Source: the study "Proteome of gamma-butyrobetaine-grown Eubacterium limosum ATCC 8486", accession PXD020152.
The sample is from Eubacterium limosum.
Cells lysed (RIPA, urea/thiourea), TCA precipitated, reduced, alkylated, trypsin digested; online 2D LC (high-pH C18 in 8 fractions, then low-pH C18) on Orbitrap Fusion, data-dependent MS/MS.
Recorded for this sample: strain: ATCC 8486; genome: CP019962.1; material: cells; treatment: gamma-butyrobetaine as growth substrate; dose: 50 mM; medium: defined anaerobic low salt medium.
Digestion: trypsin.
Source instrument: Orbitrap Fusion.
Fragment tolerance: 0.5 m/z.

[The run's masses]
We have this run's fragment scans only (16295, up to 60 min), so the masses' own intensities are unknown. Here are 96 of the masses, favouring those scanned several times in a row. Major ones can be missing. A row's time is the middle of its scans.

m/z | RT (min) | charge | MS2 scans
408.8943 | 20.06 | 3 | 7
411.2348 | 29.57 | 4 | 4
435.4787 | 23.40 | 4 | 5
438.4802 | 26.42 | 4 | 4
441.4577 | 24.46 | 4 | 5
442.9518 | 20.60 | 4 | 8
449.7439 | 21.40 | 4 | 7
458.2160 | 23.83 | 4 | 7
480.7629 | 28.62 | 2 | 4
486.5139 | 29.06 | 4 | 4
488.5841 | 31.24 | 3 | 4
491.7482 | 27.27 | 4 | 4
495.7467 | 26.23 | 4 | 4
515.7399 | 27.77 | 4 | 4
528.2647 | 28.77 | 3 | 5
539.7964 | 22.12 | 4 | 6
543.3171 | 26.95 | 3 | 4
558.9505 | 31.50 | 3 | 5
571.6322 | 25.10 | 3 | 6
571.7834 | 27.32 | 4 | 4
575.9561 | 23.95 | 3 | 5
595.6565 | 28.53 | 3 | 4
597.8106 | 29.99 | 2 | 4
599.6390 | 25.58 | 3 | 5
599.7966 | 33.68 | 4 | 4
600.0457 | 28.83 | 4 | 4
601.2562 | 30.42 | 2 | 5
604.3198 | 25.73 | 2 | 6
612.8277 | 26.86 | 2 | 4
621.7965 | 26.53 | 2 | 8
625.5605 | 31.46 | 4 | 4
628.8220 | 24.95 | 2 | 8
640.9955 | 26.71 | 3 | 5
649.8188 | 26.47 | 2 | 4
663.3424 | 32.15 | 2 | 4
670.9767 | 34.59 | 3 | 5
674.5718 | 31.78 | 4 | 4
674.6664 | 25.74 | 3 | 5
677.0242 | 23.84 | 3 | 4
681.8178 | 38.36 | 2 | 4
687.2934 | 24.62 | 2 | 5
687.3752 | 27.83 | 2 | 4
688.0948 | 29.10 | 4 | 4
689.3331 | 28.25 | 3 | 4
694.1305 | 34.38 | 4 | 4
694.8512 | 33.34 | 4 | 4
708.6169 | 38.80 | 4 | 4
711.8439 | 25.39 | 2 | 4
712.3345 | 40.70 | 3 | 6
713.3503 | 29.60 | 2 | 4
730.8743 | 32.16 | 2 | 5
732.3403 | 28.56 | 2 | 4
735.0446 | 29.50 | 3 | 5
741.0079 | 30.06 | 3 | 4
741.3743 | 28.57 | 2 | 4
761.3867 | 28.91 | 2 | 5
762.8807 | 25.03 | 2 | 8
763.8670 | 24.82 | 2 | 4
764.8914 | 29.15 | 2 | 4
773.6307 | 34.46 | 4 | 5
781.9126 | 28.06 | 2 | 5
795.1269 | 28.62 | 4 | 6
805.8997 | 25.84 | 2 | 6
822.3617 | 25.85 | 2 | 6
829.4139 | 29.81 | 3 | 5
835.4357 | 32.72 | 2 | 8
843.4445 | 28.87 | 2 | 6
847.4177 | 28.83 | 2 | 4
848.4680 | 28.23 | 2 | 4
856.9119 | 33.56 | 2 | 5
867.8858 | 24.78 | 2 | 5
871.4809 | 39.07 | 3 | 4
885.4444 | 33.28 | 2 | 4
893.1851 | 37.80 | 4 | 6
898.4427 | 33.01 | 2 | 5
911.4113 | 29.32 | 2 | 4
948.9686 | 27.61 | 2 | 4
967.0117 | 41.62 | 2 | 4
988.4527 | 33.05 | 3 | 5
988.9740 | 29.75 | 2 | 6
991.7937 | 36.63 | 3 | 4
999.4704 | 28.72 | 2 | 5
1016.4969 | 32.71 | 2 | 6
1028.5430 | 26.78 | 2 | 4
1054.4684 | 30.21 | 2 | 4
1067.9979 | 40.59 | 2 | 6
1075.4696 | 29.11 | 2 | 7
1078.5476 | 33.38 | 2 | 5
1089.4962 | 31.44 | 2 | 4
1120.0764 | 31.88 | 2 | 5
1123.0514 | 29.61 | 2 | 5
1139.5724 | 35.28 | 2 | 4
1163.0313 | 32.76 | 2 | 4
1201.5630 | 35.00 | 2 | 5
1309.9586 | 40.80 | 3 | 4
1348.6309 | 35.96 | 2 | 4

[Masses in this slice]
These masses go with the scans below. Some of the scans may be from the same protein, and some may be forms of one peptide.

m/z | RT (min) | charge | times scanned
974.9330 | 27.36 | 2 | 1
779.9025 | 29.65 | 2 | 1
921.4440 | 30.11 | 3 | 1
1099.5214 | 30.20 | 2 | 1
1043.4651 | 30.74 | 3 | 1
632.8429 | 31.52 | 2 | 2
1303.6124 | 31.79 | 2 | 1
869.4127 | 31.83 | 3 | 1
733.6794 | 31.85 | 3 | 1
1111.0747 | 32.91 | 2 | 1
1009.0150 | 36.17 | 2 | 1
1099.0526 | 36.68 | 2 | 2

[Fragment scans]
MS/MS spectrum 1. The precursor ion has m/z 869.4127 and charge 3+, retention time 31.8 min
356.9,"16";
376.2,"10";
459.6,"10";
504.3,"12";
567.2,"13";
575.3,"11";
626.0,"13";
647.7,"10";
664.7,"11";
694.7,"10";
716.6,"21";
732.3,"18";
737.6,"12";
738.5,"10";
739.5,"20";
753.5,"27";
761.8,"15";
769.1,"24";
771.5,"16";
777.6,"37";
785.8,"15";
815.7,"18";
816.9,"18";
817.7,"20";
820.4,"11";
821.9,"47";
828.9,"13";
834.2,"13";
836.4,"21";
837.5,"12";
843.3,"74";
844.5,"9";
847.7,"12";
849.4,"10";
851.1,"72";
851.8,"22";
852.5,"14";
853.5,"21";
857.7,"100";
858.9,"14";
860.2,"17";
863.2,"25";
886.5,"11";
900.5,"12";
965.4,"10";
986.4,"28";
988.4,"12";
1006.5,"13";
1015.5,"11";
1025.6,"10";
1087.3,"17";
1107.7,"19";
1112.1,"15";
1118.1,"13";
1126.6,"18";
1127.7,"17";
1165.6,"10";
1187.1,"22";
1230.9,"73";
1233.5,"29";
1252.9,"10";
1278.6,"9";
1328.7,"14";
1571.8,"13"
Peak labels:
ion	m/z
y(8)+	836.4
y(9)+ +E	965.4
y(11)++ +IA	575.3
y(12)+ +E	1278.6
y(14)++ +NE	761.8
y(15)++ +I	817.7
b(12)+	1328.7
b(14)++ +EI	785.8
b(15)++ +A	821.9
b(19)++	1015.5
b(23)++	1230.9
b(8)-H2O+	853.5
b(19)-H2O++	1006.5
b(21)-H2O++	1107.7
y(8)+ 13C	837.5
Candidate peptides:
- ELIDSPSETINEEIAEGDSTTDIK 90%
Source protein: MurR/RpiR family transcriptional regulator (B2M23_03395, A0AAC9QS02)

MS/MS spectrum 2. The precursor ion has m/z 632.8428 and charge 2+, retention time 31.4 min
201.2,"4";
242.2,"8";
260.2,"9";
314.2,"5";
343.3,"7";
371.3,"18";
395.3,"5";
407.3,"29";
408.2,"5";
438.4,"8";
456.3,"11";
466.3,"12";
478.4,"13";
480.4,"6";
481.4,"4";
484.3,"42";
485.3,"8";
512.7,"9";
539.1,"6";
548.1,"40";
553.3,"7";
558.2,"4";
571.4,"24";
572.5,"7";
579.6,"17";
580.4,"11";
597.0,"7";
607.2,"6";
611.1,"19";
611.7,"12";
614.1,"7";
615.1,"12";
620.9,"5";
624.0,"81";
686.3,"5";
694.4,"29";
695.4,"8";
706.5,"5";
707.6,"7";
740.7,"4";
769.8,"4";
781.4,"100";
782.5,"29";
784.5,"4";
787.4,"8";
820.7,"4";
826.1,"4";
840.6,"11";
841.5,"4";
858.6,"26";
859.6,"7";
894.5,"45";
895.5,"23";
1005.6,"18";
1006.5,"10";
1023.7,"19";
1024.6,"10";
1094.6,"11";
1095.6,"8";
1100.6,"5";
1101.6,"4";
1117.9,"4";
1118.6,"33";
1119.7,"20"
Peak labels:
ion	m/z
y(2)+ +IK	260.2
y(3)+ +F	407.3
y(4)+ +A	478.4
y(5)+ +T	579.6
y(6)+ +D	694.4
y(7)+ +S	781.4
y(8)+ +L	894.5
y(9)+ +E	1023.7
y(10)+ +A	1094.6
y(10)++	548.1
b(4)+	371.3
b(5)+ +L	484.3
b(6)+ +S	571.4
b(7)+ +D	686.3
b(8)+ +T	787.4
b(9)+ +A	858.6
b(10)+ +F	1005.6
b(11)+ +I	1118.6
b(5)-H2O+	466.3
b(6)-H2O+	553.3
b(9)-H2O+	840.6
b(11)-H2O+	1100.6
a(4)+	343.3
a(5)+	456.3
precursor-H2O++	624.0
y(3)+ 13C	408.2
b(5)+ 13C	485.3
b(6)+ 13C	572.5
y(6)+ 13C	695.4
y(7)+ 13C	782.5
b(9)+ 13C	859.6
y(8)+ 13C	895.5
b(10)+ 13C	1006.5
y(9)+ 13C	1024.6
y(10)+ 13C	1095.6
b(11)-H2O+ 13C	1101.6
b(11)+ 13C	1119.7
Candidate peptides:
- GLAELSDTAFIK 99%
Source protein: Uncharacterized protein (PTZ04_02885, A0ABT5UJW1)

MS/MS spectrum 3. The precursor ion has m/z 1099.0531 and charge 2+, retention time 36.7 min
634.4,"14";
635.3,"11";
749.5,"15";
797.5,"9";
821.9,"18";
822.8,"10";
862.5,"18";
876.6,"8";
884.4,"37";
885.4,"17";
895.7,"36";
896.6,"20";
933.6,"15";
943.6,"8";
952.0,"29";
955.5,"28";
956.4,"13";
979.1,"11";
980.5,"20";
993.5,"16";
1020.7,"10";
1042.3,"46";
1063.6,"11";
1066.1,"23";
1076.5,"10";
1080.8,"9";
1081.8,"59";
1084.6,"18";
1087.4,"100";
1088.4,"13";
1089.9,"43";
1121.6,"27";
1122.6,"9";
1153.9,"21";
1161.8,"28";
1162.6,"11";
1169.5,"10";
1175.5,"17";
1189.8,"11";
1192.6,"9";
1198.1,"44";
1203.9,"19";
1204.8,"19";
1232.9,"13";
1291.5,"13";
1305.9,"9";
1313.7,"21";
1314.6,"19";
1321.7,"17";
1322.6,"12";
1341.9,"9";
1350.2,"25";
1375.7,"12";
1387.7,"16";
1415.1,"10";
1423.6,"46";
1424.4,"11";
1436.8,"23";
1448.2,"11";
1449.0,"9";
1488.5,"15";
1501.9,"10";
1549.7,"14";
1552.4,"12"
Peak labels:
ion	m/z
y(5)+	634.4
y(6)+ +D	749.5
y(7)+ +L	862.5
y(8)+ +A	933.6
y(9)+ +S	1020.7
y(10)+ +T	1121.6
y(11)+ +A	1192.6
y(12)+ +E	1321.7
y(13)+ +D	1436.8
y(14)+ +L	1549.7
y(19)++	1042.3
b(8)+	876.6
b(10)+ +EA	1076.5
precursor-H2O++	1089.9
y(10)+ 13C	1122.6
y(12)+ 13C	1322.6
Candidate peptides:
- NPPILILDEATSALDNESER 99%
Source protein: ABC transporter ATP-binding protein (B2M23_19820, A0AAC9W4E3)

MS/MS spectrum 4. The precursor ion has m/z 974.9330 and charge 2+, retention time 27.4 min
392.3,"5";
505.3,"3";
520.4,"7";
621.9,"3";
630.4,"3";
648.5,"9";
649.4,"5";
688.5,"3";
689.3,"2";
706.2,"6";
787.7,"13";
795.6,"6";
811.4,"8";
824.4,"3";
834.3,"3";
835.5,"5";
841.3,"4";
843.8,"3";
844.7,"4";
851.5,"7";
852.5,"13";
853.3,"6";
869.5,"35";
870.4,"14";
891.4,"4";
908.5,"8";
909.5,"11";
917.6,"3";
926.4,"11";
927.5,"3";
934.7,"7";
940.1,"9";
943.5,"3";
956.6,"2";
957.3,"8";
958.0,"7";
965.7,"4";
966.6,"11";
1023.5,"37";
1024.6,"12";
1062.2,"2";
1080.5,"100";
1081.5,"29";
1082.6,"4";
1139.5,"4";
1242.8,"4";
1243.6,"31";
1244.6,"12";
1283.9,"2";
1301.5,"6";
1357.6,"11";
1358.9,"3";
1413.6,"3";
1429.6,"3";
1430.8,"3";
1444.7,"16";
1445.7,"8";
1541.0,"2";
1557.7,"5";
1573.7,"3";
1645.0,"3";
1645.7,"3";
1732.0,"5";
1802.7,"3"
Peak labels:
ion	m/z
y(4)+	392.3
y(5)+ +Q	520.4
y(6)+ +Q	648.5
y(7)+ +Y	811.4
y(9)+ +PD	1023.5
y(10)+ +G	1080.5
y(11)+ +Y	1243.6
y(12)+ +N	1357.6
y(13)+ +S	1444.7
y(14)+ +E	1573.7
y(14)++	787.7
y(16)++ +FI	917.6
b(4)+	505.3
b(7)+ +SNY	869.5
b(11)+	1301.5
b(12)+ +Q	1429.6
b(13)+ +Q	1557.7
b(16)+ +SSA	1802.7
y(6)-H2O+	630.4
b(6)-H2O+	688.5
b(7)-H2O+	851.5
b(7)-NH3+	852.5
b(8)-H2O+ or y(8)-H2O+	908.5
y(8)-NH3+ or b(8)-NH3+	909.5
y(8)+ or b(8)+	926.4
y(6)+ 13C	649.4
b(7)-NH3+ 13C	853.3
b(7)+ 13C	870.4
y(9)+ 13C	1024.6
y(10)+ 13C	1081.5
y(11)+ 13C	1244.6
b(12)+ 13C	1430.8
y(13)+ 13C	1445.7
Candidate peptides:
- DFIESNYGPDYQQSSAK 99%
Source protein: DNA topoisomerase 1 (topA, A0AAC9QXI7)

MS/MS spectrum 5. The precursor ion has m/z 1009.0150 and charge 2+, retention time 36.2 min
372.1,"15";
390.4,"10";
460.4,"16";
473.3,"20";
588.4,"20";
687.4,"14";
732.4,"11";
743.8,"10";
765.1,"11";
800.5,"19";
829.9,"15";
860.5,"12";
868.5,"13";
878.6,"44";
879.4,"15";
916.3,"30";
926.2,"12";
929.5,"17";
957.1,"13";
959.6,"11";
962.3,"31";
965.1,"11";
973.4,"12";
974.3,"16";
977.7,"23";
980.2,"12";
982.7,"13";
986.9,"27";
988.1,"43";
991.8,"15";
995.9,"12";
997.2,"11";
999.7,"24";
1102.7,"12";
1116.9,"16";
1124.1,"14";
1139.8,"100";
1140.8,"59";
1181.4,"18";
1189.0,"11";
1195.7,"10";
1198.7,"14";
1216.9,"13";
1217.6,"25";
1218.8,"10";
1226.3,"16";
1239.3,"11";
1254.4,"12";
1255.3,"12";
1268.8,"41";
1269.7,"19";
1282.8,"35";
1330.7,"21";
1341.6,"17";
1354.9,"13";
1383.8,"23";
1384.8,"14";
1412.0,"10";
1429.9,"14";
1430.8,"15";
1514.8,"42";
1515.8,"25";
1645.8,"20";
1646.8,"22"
Peak labels:
ion	m/z
y(5)+	473.3
y(6)+ +D	588.4
y(7)+ +V	687.4
y(8)+ +I	800.5
y(9)+ +E	929.5
y(11)+ +PL	1139.8
y(12)+ +E	1268.8
y(13)+ +D	1383.8
y(14)+ +M	1514.8
b(7)+	878.6
b(10)+ +PLE	1217.6
b(11)+ +I	1330.7
b(12)+ +V	1429.9
b(14)+ +DT	1645.8
b(7)-H2O+	860.5
b(7)+ 13C	879.4
y(11)+ 13C	1140.8
b(10)+ 13C	1218.8
y(12)+ 13C	1269.7
y(13)+ 13C	1384.8
b(12)+ 13C	1430.8
y(14)+ 13C	1515.8
b(14)+ 13C	1646.8
Candidate peptides:
- FIEIMDEPLEIVDTPGAK 99%
Source protein: ABC transporter ATP-binding protein (B2M23_19820, A0AAC9W4E3)

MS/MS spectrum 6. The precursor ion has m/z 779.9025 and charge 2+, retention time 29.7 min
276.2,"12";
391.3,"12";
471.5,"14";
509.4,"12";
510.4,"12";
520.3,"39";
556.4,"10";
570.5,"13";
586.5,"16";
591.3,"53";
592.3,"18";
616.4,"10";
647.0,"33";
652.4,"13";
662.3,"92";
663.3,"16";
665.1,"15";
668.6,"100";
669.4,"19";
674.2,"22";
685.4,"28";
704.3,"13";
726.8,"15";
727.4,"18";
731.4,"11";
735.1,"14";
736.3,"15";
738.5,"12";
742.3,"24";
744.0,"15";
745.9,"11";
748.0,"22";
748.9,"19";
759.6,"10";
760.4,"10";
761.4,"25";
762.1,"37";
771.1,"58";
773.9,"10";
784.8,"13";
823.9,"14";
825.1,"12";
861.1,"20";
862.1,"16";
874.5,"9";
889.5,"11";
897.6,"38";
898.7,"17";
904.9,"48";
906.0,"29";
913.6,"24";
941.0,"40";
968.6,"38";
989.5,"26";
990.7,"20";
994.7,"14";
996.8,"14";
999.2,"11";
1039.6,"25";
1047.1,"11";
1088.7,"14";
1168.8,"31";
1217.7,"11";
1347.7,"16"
Peak labels:
ion	m/z
y(2)+ +TR	276.2
y(3)+ +D	391.3
y(4)+ +E	520.3
y(5)+ +A	591.3
y(6)+ +A	662.3
y(8)+ +VI	874.5
y(9)+ +D	989.5
y(10)+ +V	1088.7
y(11)+ +E	1217.7
b(5)+	570.5
b(6)+ +D	685.4
b(8)+ +VI	897.6
b(9)+ +A	968.6
b(10)+ +A	1039.6
b(11)+ +E	1168.8
precursor-H2O++	771.1
y(5)+ 13C	592.3
y(6)+ 13C	663.3
b(8)+ 13C	898.7
y(9)+ 13C	990.7
Candidate peptides:
- VLEEVDVIAAEDTR 99%
Source protein: Ribosomal RNA small subunit methyltransferase I (rsmI, A0AAC9QRT9)

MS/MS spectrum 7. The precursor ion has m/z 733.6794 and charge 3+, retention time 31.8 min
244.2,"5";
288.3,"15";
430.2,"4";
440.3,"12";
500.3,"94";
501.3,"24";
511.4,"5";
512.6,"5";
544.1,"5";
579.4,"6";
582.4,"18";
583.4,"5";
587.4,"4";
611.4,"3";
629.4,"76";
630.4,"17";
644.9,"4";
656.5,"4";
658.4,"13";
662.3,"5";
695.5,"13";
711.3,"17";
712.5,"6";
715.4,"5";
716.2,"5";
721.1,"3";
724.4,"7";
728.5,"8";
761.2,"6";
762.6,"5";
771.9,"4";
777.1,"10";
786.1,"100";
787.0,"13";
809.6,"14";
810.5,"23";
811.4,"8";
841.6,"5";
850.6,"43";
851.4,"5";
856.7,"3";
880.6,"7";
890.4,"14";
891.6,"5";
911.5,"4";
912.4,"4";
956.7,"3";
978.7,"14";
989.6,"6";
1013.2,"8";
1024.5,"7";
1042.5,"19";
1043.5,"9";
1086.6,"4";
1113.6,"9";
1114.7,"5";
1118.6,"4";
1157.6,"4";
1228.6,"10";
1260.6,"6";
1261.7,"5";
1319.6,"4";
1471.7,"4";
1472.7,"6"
Peak labels:
ion	m/z
y(2)+ +LR	288.3
y(4)+ +PD	500.3
y(5)+ +E	629.4
y(6)+ +V	728.5
y(7)+ +Q	856.7
y(9)+ +DD	1086.6
y(10)+ +A	1157.6
y(10)++	579.4
y(11)++ +M	644.9
y(12)++ +T	695.5
y(14)++ +EV	809.6
y(16)++ +AA	880.6
y(18)++ +PV	978.7
b(3)+ +N(deam)GA	244.2
b(5)+ +PV	440.3
b(6)+ +A	511.4
b(7)+ +A	582.4
b(8)+ +E	711.3
b(9)+ +V	810.5
b(10)+ +T	911.5
b(12)+ +MA	1113.6
b(13)+ +D	1228.6
b(15)+ +DQ	1471.7
b(16)++ +V	786.1
b(17)++ +E	850.6
b(19)++ +PD	956.7
b(20)++ +L	1013.2
y(5)-H2O+	611.4
b(11)-H2O+	1024.5
b(16)-H2O++	777.1
b(17)-H2O++	841.6
b(11)+ or y(20)++	1042.5
y(4)+ 13C	501.3
b(7)+ 13C	583.4
y(5)+ 13C	630.4
b(8)+ 13C	712.5
b(9)+ 13C	811.4
b(12)+ 13C	1114.7
Candidate peptides:
- N(deam)GAPVAAEVTMADDQVEPDLR 98%
Source protein: Ig-like domain-containing protein (PTZ04_19155, A0ABT5UTT5)

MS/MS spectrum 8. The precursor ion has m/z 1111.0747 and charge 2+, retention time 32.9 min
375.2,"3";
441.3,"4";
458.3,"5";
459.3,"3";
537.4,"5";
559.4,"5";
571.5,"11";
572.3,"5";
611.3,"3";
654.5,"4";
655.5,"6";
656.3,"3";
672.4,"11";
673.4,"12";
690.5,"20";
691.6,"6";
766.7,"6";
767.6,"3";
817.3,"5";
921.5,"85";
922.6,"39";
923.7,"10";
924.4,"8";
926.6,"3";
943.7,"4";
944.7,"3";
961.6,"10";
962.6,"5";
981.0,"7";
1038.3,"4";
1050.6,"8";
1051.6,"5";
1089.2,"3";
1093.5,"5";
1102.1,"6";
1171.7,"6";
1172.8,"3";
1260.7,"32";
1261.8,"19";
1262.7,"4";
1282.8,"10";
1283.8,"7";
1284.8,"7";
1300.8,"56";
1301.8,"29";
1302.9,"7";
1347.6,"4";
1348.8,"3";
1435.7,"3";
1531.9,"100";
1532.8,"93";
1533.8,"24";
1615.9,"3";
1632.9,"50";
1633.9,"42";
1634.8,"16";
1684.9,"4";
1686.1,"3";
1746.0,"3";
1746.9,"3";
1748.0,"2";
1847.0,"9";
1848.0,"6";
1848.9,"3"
Peak labels:
ion	m/z
y(4)+	537.4
y(8)+	921.5
y(9)+ +E	1050.6
y(11)+ +PL	1260.7
y(12)+ +S	1347.6
y(14)+ +PS	1531.9
y(14)++	766.7
y(15)+ +T	1632.9
y(16)+ +I	1746.0
y(17)+ +T	1847.0
y(17)++	924.4
b(3)+ +NFI	375.2
b(6)+ +TIT	690.5
b(9)+ +PSS	961.6
b(11)+ +PL	1171.7
b(12)+ +E	1300.8
b(16)+	1684.9
b(17)+ +Y	1848.0
y(15)-NH3+	1615.9
b(4)-H2O+	458.3
b(5)-H2O+	571.5
b(6)-H2O+	672.4
b(6)-NH3+	673.4
b(9)-H2O+	943.7
b(12)-H2O+	1282.8
precursor-H2O++	1102.1
b(6)+ 13C	691.6
y(8)+ 13C	922.6
b(9)+ 13C	962.6
y(9)+ 13C	1051.6
b(11)+ 13C	1172.8
y(11)+ 13C	1261.8
b(12)+ 13C	1301.8
y(12)+ 13C	1348.8
y(14)+ 13C	1532.8
y(15)+ 13C	1633.9
b(16)+ 13C	1686.1
y(16)+ 13C	1746.9
b(17)+ 13C	1848.9
Candidate peptides:
- NFITITPSSPLEPGTEYQVK 99%
Source protein: Ig-like domain-containing protein (PTZ04_19155, A0ABT5UTT5)

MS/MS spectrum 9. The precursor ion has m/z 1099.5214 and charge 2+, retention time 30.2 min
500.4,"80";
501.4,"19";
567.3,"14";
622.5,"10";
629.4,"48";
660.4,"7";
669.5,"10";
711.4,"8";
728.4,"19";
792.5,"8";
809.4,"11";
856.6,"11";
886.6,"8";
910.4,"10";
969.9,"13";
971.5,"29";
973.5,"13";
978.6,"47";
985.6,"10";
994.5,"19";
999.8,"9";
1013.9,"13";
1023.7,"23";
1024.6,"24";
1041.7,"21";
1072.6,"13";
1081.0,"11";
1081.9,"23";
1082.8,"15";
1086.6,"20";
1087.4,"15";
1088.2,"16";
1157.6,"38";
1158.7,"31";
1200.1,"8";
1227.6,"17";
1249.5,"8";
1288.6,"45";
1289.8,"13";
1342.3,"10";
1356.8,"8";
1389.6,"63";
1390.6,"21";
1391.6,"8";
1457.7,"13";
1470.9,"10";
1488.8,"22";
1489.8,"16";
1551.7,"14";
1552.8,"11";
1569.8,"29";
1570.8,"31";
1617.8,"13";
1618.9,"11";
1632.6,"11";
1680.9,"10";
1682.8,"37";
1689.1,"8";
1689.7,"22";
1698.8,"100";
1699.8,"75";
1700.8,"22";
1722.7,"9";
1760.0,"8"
Against scan 7, this peptide measures about 0.99 Da lighter. Shared peaks include that scan's y(4)+, y(5)+, y(6)+, y(7)+, y(9)+, y(10)+ and y(18)++.
Peak labels:
ion	m/z
y(4)+	500.4
y(5)+ +E	629.4
y(6)+ +V	728.4
y(7)+ +Q	856.6
y(8)+ +D	971.5
y(9)+ +D	1086.6
y(10)+ +A	1157.6
y(11)+ +M	1288.6
y(12)+ +T	1389.6
y(13)+ +V	1488.8
y(14)+ +E	1617.8
y(15)+ +A	1689.1
y(16)+ +A	1760.0
y(18)++ +PV	978.6
b(9)+	809.4
b(10)+ +T	910.4
b(11)+ +M	1041.7
b(13)+ +AD	1227.6
b(16)+ +DQV	1569.8
b(17)+ +E	1698.8
y(6)-NH3+	711.4
b(9)-NH3+	792.5
b(17)-H2O+	1680.9
y(4)+ 13C	501.4
y(9)+ 13C	1087.4
y(10)+ 13C	1158.7
y(12)+ 13C	1390.6
y(13)+ 13C	1489.8
b(16)+ 13C	1570.8
y(14)+ 13C	1618.9
b(17)+ 13C	1699.8
Candidate peptides:
- NGAPVAAEVTMADDQVEPDLR 99%
Source protein: Ig-like domain-containing protein (PTZ04_19155, A0ABT5UTT5)

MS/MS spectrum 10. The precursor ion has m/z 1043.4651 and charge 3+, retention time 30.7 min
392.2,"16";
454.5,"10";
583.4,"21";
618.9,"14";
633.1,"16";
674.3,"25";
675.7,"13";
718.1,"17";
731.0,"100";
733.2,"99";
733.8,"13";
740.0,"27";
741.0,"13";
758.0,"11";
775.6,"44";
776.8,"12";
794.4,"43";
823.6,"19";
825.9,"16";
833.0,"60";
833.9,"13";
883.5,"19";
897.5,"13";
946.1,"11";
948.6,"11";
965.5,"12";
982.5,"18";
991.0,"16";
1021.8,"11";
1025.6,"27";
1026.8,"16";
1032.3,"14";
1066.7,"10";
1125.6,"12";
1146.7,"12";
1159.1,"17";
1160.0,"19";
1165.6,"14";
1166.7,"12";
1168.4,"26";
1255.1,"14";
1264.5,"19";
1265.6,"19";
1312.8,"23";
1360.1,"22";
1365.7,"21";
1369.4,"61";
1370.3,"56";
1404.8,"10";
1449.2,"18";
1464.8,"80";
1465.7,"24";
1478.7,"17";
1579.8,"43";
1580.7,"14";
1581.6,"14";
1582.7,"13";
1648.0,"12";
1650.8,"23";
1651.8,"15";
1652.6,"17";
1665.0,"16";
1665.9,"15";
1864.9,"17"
Peak labels:
ion	m/z
y(3)+ +C(cam)GR	392.2
y(6)+ +C(cam)EL	794.4
y(7)++ +I	454.5
y(12)+	1464.8
y(12)++	733.2
y(13)+ +D	1579.8
y(14)+ +A	1650.8
y(14)++	825.9
y(16)+ +TI	1864.9
y(17)++ +V	982.5
b(7)+	823.6
b(9)+ +AA	965.5
b(11)+ +AE	1165.6
b(11)++	583.4
b(12)++ +V	633.1
b(13)+ +T	1365.7
b(14)+ +I	1478.7
b(14)++	740.0
b(15)++ +A	775.6
b(16)+ +D	1665.0
b(16)++	833.0
b(18)++ +PE	946.1
b(22)++	1168.4
b(24)++ +C(cam)E	1312.8
b(25)++ +L	1369.4
b(26)++ +C(cam)	1449.2
b(9)-NH3+	948.6
b(14)-H2O++	731.0
b(22)-H2O++	1159.1
b(11)+ 13C	1166.7
y(12)+ 13C	1465.7
y(13)+ 13C	1580.7
y(14)+ 13C	1651.8
b(16)+ 13C	1665.9
Candidate peptides:
- ELDHAQEAAAEVTIADPESDEIC(cam)ELC(cam)GR 99%
Source protein: DNA topoisomerase 1 (topA, A0AAC9QXI7)

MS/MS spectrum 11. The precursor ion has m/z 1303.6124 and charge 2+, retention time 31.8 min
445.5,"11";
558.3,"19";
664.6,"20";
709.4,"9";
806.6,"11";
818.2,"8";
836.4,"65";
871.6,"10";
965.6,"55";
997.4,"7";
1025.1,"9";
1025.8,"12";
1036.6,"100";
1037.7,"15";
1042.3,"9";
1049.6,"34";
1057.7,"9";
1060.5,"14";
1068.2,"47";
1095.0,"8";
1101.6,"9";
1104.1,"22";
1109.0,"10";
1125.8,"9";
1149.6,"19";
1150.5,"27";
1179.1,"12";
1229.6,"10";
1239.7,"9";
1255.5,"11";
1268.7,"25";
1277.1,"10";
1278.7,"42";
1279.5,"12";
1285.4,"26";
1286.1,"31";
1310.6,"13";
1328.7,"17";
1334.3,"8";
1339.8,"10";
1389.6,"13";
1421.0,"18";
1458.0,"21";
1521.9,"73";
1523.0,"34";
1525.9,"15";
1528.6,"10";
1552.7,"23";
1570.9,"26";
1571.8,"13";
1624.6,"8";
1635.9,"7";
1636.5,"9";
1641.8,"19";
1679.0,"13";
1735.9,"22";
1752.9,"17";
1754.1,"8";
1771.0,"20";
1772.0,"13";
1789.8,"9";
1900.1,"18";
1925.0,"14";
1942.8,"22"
The same neutral mass as scan 1, in a different charge state and at about the same time. Shared peaks include scan 1's b(12)+, y(8)+, y(9)+, y(12)+ and y(15)++.
Peak labels:
ion	m/z
y(6)+	664.6
y(8)+ +GD	836.4
y(9)+ +E	965.6
y(10)+ +A	1036.6
y(11)+ +I	1149.6
y(12)+ +E	1278.7
y(14)+ +NE	1521.9
y(15)++ +I	818.2
y(16)+ +T	1735.9
y(19)++ +PSE	1025.1
b(5)+	558.3
b(8)+ +PSE	871.6
b(12)+	1328.7
b(13)+ +E	1458.0
b(14)+ +I	1570.9
b(15)+ +A	1641.8
b(16)+ +E	1771.0
b(18)+ +GD	1942.8
b(12)-H2O+	1310.6
b(14)-H2O+	1552.7
b(15)-NH3+	1624.6
b(16)-H2O+	1752.9
b(18)-H2O+	1925.0
a(10)+	1057.7
y(10)+ 13C	1037.7
y(14)+ 13C	1523.0
b(14)+ 13C	1571.8
b(16)-H2O+ 13C	1754.1
b(16)+ 13C	1772.0
Candidate peptides:
- ELIDSPSETINEEIAEGDSTTDIK 99%
Source protein: MurR/RpiR family transcriptional regulator (B2M23_03395, A0AAC9QS02)

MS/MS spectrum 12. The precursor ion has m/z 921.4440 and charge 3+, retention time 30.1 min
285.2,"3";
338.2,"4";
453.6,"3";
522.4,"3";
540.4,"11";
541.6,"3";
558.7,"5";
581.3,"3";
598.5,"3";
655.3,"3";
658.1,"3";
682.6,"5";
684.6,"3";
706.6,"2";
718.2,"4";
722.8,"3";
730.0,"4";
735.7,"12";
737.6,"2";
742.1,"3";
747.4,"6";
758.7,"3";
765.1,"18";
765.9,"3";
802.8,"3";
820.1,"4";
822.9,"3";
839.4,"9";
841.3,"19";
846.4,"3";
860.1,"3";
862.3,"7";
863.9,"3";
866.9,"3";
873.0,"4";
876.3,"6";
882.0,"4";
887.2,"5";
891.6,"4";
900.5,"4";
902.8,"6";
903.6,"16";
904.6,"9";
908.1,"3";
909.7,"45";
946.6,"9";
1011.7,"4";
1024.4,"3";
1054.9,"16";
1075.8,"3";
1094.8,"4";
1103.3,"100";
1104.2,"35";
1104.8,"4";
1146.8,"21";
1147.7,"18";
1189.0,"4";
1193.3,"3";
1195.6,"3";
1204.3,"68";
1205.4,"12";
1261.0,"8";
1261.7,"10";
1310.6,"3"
Peak labels:
ion	m/z
y(15)++	839.4
y(17)++ +TI	946.6
y(19)++ +SE	1054.9
y(20)++ +P	1103.3
y(20)+++	735.7
y(21)++ +S	1146.8
y(21)+++	765.1
y(22)++ +D	1204.3
b(6)+	655.3
y(2)-H2O+	285.2
b(3)-H2O+	338.2
b(5)-H2O+	540.4
b(12)-H2O+	1310.6
Candidate peptides:
- ELIDSPSETINEEIAEGDSTTDIKR 90%
Source protein: MurR/RpiR family transcriptional regulator (B2M23_03395, A0AAC9QS02)

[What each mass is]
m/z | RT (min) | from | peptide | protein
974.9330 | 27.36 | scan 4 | DFIESNYGPDYQQSSAK | topA
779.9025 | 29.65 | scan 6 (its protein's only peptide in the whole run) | VLEEVDVIAAEDTR | rsmI (rests on one peptide)
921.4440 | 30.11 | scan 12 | ELIDSPSETINEEIAEGDSTTDIKR | MurR/RpiR family transcriptional regulator (A0AAC9QS02)
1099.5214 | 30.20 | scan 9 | NGAPVAAEVTMADDQVEPDLR | Ig-like domain-containing protein (A0ABT5UTT5)
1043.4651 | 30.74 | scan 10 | ELDHAQEAAAEVTIADPESDEIC(cam)ELC(cam)GR | topA
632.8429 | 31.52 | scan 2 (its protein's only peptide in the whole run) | GLAELSDTAFIK | Uncharacterized protein (A0ABT5UJW1) (rests on one peptide)
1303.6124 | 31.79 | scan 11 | ELIDSPSETINEEIAEGDSTTDIK | MurR/RpiR family transcriptional regulator (A0AAC9QS02)
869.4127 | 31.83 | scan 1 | ELIDSPSETINEEIAEGDSTTDIK | MurR/RpiR family transcriptional regulator (A0AAC9QS02)
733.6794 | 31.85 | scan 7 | N(deam)GAPVAAEVTMADDQVEPDLR | Ig-like domain-containing protein (A0ABT5UTT5)
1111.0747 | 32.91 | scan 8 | NFITITPSSPLEPGTEYQVK | Ig-like domain-containing protein (A0ABT5UTT5)
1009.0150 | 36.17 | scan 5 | FIEIMDEPLEIVDTPGAK | ABC transporter ATP-binding protein (A0AAC9W4E3)
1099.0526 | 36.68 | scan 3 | NPPILILDEATSALDNESER | ABC transporter ATP-binding protein (A0AAC9W4E3)

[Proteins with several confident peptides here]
- Scans 1, 11 and 12: 2 peptides of MurR/RpiR family transcriptional regulator (B2M23_03395, A0AAC9QS02). These scans cover residues 74-98 of its 281 residues.
- Scans 3 and 5: 2 peptides of ABC transporter ATP-binding protein (B2M23_19820, A0AAC9W4E3). These scans cover residues 321-338 and 502-521 of its 593 residues.
- Scans 4 and 10: 2 peptides of DNA topoisomerase 1 (topA, A0AAC9QXI7). These scans cover residues 318-334 and 558-585 of its 692 residues.
- Scans 7, 8 and 9: 2 peptides of Ig-like domain-containing protein (PTZ04_19155, A0ABT5UTT5). These scans cover residues 98-138 of its 215 residues.